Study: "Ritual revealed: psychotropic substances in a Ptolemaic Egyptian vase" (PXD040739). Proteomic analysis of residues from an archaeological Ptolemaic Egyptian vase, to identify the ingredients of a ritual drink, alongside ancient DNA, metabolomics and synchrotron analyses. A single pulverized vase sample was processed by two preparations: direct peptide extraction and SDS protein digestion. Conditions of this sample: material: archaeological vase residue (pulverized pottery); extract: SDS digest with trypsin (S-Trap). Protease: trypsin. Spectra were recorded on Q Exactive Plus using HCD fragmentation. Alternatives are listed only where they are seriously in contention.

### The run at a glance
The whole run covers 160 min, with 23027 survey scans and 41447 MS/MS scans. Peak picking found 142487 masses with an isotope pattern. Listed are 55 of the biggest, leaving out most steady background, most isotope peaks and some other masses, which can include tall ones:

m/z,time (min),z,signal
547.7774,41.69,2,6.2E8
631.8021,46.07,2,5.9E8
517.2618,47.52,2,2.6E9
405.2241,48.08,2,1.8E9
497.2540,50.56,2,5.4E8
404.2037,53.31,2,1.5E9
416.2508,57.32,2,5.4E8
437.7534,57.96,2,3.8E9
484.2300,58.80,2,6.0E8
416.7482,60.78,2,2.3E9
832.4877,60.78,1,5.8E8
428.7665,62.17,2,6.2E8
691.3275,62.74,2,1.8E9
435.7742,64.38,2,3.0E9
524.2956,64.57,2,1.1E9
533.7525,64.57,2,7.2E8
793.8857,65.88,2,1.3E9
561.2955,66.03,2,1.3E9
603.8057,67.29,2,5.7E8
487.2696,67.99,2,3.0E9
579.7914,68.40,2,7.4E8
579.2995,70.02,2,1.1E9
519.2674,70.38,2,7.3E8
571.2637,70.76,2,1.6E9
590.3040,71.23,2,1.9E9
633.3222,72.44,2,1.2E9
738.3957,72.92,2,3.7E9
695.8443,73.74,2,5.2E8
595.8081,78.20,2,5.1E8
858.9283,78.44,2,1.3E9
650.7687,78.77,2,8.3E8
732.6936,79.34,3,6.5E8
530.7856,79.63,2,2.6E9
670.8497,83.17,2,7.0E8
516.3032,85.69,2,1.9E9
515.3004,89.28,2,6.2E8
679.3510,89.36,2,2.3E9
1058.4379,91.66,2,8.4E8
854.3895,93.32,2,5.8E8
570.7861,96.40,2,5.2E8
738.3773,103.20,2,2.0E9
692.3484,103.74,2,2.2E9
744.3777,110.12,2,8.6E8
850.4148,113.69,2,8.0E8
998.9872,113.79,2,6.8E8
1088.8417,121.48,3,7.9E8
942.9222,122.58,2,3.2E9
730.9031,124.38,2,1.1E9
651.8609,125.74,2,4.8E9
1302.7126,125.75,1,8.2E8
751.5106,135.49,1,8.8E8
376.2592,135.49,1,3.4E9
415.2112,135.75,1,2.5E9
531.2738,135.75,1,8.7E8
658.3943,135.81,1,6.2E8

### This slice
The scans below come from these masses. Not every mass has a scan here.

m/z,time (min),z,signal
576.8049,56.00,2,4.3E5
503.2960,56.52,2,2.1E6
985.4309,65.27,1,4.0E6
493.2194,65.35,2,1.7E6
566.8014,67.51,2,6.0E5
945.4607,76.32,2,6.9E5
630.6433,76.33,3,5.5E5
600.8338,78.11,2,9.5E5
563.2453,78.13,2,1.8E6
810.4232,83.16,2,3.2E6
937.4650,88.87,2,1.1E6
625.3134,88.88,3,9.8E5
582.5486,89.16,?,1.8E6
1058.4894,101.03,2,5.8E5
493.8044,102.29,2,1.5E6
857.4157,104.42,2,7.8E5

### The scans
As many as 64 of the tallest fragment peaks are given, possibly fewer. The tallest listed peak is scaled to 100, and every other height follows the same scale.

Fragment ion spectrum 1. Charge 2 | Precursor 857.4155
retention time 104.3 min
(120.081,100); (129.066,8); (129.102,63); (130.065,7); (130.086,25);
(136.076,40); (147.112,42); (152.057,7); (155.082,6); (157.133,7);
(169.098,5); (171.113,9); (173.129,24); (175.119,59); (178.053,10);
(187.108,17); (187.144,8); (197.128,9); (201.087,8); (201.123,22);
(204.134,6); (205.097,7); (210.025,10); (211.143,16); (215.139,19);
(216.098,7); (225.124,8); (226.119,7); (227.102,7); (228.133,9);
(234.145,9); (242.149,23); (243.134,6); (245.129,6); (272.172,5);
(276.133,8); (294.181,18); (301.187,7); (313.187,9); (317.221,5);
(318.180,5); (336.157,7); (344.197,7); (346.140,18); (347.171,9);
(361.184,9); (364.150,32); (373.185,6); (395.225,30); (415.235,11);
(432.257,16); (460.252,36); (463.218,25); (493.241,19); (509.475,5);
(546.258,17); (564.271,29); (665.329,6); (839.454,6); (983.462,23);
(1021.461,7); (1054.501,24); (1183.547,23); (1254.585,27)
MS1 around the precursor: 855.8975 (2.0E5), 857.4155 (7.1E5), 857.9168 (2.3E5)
Marked peaks: {"147.112": "y1", "234.145": "y2", "493.241": "y4", "564.271": "y5", "665.329": "y6", "983.462": "y9", "1054.501": "y10", "1183.547": "y11", "1254.585": "y12", "347.171": "b4", "460.252": "b5", "129.102": "y1-H2O", "130.086": "y1-NH3", "432.257": "a5", "242.149": "int(GLA)", "276.133": "int(AFG)", "318.180": "int(FGL)", "120.081": "imm(F)"}
ID: AAFGLAEAGFNTAC[Carbamidomethyl]VSK
Conf.: high, 99%

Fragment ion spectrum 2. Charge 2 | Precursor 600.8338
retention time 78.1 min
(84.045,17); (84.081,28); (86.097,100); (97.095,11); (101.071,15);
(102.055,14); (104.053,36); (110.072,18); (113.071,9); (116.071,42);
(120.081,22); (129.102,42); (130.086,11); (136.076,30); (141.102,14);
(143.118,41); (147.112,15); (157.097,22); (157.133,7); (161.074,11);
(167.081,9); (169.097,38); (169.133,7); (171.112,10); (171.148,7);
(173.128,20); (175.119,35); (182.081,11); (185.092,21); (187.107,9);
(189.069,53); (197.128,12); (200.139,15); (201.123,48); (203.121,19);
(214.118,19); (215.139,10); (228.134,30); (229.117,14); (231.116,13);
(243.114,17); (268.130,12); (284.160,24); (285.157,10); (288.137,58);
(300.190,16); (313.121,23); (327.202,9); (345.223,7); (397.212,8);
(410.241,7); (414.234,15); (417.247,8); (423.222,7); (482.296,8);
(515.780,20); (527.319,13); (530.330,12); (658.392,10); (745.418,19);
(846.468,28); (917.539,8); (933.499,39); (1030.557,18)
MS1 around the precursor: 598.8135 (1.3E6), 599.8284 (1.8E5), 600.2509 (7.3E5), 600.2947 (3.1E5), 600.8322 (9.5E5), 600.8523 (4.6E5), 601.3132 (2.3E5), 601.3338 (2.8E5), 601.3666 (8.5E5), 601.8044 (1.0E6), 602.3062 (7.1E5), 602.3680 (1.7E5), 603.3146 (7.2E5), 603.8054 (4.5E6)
Marked peaks: {"175.119": "y1", "417.247": "y3", "530.330": "y4", "658.392": "y5", "745.418": "y6", "846.468": "y7", "933.499": "y8", "1030.557": "y9", "515.780": "y9++", "171.112": "b2", "143.118": "a2", "84.045": "imm(E-H2O)", "86.097": "imm(L/I)", "101.071": "imm(Q)", "102.055": "imm(E)"}
ID: GIPSTSQIIER
Conf.: high, 99%

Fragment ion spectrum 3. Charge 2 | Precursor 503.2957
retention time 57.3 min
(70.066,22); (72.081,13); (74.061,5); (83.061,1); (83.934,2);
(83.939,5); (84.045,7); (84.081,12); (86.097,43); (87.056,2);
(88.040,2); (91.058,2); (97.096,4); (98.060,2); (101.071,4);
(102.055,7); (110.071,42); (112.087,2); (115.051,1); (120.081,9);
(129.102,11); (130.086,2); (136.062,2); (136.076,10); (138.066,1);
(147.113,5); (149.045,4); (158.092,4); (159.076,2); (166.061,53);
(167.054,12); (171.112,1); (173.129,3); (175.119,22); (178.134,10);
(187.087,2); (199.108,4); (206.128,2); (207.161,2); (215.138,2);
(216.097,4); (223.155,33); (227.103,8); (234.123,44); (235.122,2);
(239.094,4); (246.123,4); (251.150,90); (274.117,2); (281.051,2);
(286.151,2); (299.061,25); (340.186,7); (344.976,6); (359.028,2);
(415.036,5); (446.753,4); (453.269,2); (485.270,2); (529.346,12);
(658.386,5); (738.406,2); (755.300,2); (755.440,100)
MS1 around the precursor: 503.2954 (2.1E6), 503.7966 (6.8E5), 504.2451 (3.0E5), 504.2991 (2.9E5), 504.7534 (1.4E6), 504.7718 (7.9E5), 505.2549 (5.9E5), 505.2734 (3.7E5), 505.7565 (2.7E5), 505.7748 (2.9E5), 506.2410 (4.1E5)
Marked peaks: no ion series assigned
ID: unknown

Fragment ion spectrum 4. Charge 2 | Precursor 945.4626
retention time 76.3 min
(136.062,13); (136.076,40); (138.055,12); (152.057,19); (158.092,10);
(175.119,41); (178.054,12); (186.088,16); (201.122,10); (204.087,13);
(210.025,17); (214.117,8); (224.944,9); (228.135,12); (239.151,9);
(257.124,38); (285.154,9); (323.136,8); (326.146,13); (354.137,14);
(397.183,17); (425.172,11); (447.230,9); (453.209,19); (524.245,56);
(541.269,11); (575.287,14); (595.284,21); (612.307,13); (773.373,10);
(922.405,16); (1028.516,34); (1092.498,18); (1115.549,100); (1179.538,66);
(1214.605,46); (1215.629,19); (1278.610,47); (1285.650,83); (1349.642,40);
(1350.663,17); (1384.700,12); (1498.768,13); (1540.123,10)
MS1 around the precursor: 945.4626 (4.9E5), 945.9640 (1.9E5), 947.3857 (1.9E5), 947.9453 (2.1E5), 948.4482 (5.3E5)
Marked peaks: {"175.119": "y1", "447.230": "y4", "575.287": "y5", "922.405": "y8", "1092.498": "y10", "1179.538": "y11", "1278.610": "y12", "1349.642": "y13", "257.124": "b3", "541.269": "b7", "612.307": "b8", "158.092": "y1-NH3", "1214.605": "y12-CH4SO", "1285.650": "y13-CH4SO", "773.373": "y16-NH3++", "425.172": "b6-NH3", "524.245": "b7-NH3", "595.284": "b8-NH3", "186.088": "int(AN)", "214.117": "int(GGV)", "228.135": "int(GVA)", "285.154": "int(AGGV)"}
ID: AANAGGVAVSGLEM[Oxidation]AQNSAR
Conf.: fairly high, 90%

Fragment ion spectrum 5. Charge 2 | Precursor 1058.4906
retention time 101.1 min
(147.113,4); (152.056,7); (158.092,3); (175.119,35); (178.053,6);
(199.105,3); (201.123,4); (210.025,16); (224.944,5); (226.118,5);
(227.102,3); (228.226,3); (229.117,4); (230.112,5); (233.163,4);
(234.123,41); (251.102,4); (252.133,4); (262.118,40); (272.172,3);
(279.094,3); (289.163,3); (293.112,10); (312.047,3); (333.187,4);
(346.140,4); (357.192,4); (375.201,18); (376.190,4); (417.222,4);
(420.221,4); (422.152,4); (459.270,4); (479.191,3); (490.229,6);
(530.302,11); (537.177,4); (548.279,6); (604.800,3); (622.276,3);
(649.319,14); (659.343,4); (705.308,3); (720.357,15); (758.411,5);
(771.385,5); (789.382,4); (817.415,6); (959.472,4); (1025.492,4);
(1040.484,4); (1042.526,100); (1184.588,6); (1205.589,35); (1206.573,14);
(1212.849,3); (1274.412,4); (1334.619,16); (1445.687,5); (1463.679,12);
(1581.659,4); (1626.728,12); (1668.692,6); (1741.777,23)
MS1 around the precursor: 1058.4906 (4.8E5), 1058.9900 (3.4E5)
Marked peaks: {"175.119": "y1", "289.163": "y2", "417.222": "y3", "530.302": "y4", "659.343": "y5", "817.415": "y7", "1042.526": "y9", "1205.589": "y10", "1334.619": "y11", "1463.679": "y12", "1626.728": "y13", "1741.777": "y14", "262.118": "b2", "375.201": "b3", "490.229": "b4", "158.092": "y1-NH3", "1025.492": "y9-NH3", "1445.687": "y12-H2O", "357.192": "b3-H2O", "234.123": "a2", "201.123": "int(ID-CO)", "226.118": "int(PQ)", "229.117": "int(ID)", "293.112": "int(YE)", "422.152": "int(YEE)"}
ID: NFIDYEEYPQSAEIQNR
Conf.: high, 99%

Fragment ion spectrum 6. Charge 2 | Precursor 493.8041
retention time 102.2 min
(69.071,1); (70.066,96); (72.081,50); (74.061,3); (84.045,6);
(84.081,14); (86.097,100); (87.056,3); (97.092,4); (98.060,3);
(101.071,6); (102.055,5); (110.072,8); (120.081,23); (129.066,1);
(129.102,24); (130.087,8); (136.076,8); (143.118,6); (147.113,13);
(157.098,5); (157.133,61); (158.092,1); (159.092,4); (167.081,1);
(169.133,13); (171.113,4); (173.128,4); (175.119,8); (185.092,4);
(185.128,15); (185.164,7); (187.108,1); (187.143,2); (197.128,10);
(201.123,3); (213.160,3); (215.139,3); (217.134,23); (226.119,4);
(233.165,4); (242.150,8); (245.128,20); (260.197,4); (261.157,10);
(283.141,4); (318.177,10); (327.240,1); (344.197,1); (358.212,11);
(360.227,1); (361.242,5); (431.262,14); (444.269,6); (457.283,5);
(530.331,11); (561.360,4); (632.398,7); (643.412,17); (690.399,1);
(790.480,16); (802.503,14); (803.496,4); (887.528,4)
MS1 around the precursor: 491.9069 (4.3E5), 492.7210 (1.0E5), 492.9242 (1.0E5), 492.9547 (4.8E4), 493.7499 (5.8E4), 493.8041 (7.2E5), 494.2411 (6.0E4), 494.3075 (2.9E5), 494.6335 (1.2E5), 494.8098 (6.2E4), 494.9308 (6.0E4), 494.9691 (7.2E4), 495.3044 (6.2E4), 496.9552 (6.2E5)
Marked peaks: {"147.113": "y1", "261.157": "y2", "318.177": "y3", "431.262": "y4", "530.331": "y5", "643.412": "y6", "790.480": "y7", "887.528": "y8", "444.269": "y8++", "197.128": "b2", "344.197": "b3", "457.283": "b4", "129.102": "y1-H2O", "130.087": "y1-NH3", "169.133": "a2", "143.118": "int(LG-CO)", "171.113": "int(LG)", "185.164": "int(LV-CO)", "213.160": "int(LV)", "217.134": "int(PF-CO)", "245.128": "int(PF)", "358.212": "int(PFL)", "360.227": "int(FLV)", "70.066": "imm(P)", "72.081": "imm(V)", "84.081": "imm(K-NH3)", "86.097": "imm(L/I)", "87.056": "imm(N)", "120.081": "imm(F)"}
ID: VPFLVLGNK
Conf.: high, 99%

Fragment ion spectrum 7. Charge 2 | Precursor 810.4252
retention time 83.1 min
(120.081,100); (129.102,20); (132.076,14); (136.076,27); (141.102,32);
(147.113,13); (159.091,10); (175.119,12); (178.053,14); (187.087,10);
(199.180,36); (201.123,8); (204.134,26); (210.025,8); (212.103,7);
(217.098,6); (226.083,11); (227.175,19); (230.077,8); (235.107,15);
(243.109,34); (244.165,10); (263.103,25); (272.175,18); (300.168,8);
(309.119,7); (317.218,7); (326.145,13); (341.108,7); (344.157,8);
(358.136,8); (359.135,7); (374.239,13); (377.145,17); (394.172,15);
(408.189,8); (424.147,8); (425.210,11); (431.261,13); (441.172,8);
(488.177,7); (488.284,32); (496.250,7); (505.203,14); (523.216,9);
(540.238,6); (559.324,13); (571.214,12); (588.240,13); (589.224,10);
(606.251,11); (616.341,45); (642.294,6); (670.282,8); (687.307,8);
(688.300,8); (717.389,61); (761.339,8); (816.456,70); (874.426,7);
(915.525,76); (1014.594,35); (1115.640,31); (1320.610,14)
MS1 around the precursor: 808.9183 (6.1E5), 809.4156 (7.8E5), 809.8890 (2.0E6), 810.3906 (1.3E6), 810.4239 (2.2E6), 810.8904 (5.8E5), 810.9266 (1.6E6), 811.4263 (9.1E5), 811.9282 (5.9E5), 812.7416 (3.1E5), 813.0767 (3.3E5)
Marked peaks: {"147.113": "y1", "204.134": "y2", "317.218": "y3", "374.239": "y4", "431.261": "y5", "488.284": "y6", "559.324": "y7", "616.341": "y8", "717.389": "y9", "816.456": "y10", "915.525": "y11", "1014.594": "y12", "1115.640": "y13", "263.103": "b2", "377.145": "b3", "505.203": "b4", "606.251": "b5", "129.102": "y1-H2O", "359.135": "b3-H2O", "488.177": "b4-NH3", "588.240": "b5-H2O", "589.224": "b5-NH3", "687.307": "b6-H2O", "688.300": "b6-NH3", "235.107": "a2", "201.123": "int(TV)", "230.077": "int(DN)", "243.109": "int(NQ)", "326.145": "int(NQT-H2O)", "344.157": "int(NQT)", "358.136": "int(DNQ)", "120.081": "imm(F)"}
ID: FDNQTVVVTGAGGGLGK
Conf.: high, 99%

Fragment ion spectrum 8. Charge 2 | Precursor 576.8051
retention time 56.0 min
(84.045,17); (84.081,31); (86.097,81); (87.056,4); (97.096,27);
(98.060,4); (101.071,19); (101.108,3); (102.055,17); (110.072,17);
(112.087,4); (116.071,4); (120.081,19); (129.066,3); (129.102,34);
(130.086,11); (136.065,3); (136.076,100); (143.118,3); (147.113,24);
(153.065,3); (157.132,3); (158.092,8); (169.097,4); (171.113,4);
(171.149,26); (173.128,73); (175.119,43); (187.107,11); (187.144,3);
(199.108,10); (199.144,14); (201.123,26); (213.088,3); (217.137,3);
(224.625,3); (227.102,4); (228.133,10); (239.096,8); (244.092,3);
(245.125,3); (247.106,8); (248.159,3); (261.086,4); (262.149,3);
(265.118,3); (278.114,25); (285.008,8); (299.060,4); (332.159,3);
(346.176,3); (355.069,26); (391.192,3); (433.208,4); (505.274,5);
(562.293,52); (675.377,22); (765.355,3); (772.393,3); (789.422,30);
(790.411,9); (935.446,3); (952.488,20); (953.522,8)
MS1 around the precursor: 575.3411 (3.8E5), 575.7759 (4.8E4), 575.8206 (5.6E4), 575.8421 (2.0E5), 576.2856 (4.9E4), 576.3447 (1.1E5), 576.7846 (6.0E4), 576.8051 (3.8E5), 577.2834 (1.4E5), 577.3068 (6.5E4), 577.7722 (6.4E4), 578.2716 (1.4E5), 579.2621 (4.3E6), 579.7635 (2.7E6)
Marked peaks: {"175.119": "y1", "505.274": "y4", "562.293": "y5", "675.377": "y6", "789.422": "y7", "952.488": "y8", "201.123": "b2", "158.092": "y1-NH3", "772.393": "y7-NH3", "346.176": "b3-H2O", "173.128": "a2", "143.118": "int(LG-CO)", "171.113": "int(LG)", "228.133": "int(NL)", "278.114": "int(YN)", "86.097": "imm(L/I)", "87.056": "imm(N)", "112.087": "imm(R-NH3)", "136.076": "imm(Y)"}
ID: SLYNLGGSK[Carboxymethyl]R
Conf.: medium, 70%

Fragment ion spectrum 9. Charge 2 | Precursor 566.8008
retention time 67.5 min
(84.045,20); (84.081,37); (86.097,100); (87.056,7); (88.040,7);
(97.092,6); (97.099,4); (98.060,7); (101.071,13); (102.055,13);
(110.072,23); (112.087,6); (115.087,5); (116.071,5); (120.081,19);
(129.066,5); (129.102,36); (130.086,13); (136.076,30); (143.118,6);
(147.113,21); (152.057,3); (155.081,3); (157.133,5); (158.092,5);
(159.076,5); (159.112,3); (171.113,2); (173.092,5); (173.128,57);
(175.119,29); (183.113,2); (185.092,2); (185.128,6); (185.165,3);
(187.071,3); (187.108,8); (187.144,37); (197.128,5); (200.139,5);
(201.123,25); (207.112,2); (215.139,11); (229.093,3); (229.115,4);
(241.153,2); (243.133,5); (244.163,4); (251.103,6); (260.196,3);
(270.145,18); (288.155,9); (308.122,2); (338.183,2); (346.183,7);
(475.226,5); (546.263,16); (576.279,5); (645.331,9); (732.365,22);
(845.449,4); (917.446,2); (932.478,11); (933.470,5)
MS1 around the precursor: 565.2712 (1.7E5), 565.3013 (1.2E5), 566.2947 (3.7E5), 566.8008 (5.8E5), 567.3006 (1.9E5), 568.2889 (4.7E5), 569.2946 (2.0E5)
Marked peaks: {"175.119": "y1", "475.226": "y5", "546.263": "y6", "645.331": "y7", "732.365": "y8", "845.449": "y9", "932.478": "y10", "201.123": "b2", "288.155": "b3", "158.092": "y1-NH3", "183.113": "b2-H2O", "270.145": "b3-H2O", "173.128": "a2", "101.071": "int(AG-CO)", "129.066": "int(AG)", "143.118": "int(VA-CO)", "159.112": "int(SV-CO)", "171.113": "int(VA)", "187.108": "int(SV)", "86.097": "imm(L/I)", "112.087": "imm(R-NH3)"}
ID: SISISVAAGGS[Formyl]R
Conf.: fairly high, 85%

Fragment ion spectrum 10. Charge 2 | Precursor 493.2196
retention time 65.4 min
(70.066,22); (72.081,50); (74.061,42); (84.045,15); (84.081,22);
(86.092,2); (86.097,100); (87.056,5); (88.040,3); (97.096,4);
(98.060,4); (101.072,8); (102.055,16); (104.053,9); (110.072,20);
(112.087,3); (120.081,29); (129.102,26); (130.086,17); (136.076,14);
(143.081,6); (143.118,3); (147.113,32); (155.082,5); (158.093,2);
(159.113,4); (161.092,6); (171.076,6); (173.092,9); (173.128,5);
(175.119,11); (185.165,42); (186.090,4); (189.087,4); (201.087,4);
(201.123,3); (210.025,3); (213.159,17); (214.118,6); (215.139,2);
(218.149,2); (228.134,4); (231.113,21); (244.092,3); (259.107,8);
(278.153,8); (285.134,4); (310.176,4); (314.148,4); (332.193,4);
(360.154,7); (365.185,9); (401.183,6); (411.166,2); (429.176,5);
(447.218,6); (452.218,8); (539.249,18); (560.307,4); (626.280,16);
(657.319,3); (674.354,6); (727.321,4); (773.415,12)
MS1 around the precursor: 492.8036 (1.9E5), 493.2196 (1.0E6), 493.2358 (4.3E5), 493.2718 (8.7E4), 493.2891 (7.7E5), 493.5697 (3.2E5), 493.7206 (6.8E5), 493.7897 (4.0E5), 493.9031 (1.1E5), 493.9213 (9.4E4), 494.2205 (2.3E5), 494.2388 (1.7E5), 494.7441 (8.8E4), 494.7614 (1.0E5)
Marked peaks: {"147.113": "y1", "278.153": "y2", "365.185": "y3", "452.218": "y4", "539.249": "y5", "626.280": "y6", "727.321": "y7", "259.107": "b2", "360.154": "b3", "129.102": "y1-H2O", "130.086": "y1-NH3", "429.176": "b4-H2O", "84.045": "a1", "231.113": "a2", "74.061": "imm(T)", "84.081": "imm(K-NH3)", "101.072": "imm(Q)", "104.053": "imm(M)", "120.081": "imm(F)"}
ID: [Gln->pyro-Glu]-QFTSSSSMK
Conf.: high, 99%
Likely co-fragmented peptide: LVVNIDNAK (2+), giving b2 213.159, y2 218.149, y3 332.193, y4 447.218, y5 560.307, y7 773.415

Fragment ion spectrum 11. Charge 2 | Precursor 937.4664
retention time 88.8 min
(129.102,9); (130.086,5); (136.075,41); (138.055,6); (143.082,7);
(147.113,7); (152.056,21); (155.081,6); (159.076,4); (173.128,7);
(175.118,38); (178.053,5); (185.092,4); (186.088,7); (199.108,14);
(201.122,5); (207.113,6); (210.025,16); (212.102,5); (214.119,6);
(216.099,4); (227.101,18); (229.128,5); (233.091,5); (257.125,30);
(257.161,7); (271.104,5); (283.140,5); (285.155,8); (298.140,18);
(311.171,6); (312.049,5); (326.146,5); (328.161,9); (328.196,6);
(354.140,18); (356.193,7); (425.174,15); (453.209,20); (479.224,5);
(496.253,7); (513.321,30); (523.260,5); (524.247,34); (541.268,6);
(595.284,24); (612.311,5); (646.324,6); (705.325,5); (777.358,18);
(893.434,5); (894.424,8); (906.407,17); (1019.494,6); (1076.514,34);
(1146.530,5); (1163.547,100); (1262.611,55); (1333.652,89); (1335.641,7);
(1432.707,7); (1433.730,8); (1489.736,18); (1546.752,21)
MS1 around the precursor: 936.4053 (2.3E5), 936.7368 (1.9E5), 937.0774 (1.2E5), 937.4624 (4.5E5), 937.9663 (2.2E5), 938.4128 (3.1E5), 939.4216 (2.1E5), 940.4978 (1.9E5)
Against scan 4, the neutral mass is about 15.99 Da lighter. Shared peaks include that scan's b3, b7, b8 and y1. Moved by the same mass: that scan's y8 to 906.407, y10 to 1076.514, y11 to 1163.547, y12 to 1262.611, y13 to 1333.652.
Marked peaks: {"175.118": "y1", "646.324": "y6", "777.358": "y7", "906.407": "y8", "1019.494": "y9", "1076.514": "y10", "1163.547": "y11", "1262.611": "y12", "1333.652": "y13", "1432.707": "y14", "1489.736": "y15", "1546.752": "y16", "143.082": "b2", "257.125": "b3", "328.161": "b4", "541.268": "b7", "612.311": "b8", "1146.530": "y11-NH3", "893.434": "y19-NH3++", "425.174": "b6-NH3", "523.260": "b7-H2O", "524.247": "b7-NH3", "595.284": "b8-NH3", "229.128": "a3", "159.076": "int(SA)", "186.088": "int(AN)", "214.119": "int(GGV)", "285.155": "int(AGGV)"}
ID: AANAGGVAVSGLEMAQNSAR
Conf.: high, 99%

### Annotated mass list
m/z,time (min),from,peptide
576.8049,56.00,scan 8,SLYNLGGSK[Carboxymethyl]R (uncertain)
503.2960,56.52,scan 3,unknown
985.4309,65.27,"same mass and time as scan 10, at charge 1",[Gln->pyro-Glu]-QFTSSSSMK
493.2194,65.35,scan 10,[Gln->pyro-Glu]-QFTSSSSMK
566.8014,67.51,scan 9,SISISVAAGGS[Formyl]R
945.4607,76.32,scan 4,AANAGGVAVSGLEM[Oxidation]AQNSAR
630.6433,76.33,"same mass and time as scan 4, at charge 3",AANAGGVAVSGLEM[Oxidation]AQNSAR
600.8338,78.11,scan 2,GIPSTSQIIER
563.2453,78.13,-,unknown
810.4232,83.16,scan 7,FDNQTVVVTGAGGGLGK
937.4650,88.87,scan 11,AANAGGVAVSGLEMAQNSAR
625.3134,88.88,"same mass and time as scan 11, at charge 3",AANAGGVAVSGLEMAQNSAR
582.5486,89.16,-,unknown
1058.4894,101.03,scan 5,NFIDYEEYPQSAEIQNR
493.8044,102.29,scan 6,VPFLVLGNK
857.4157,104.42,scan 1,AAFGLAEAGFNTAC[Carbamidomethyl]VSK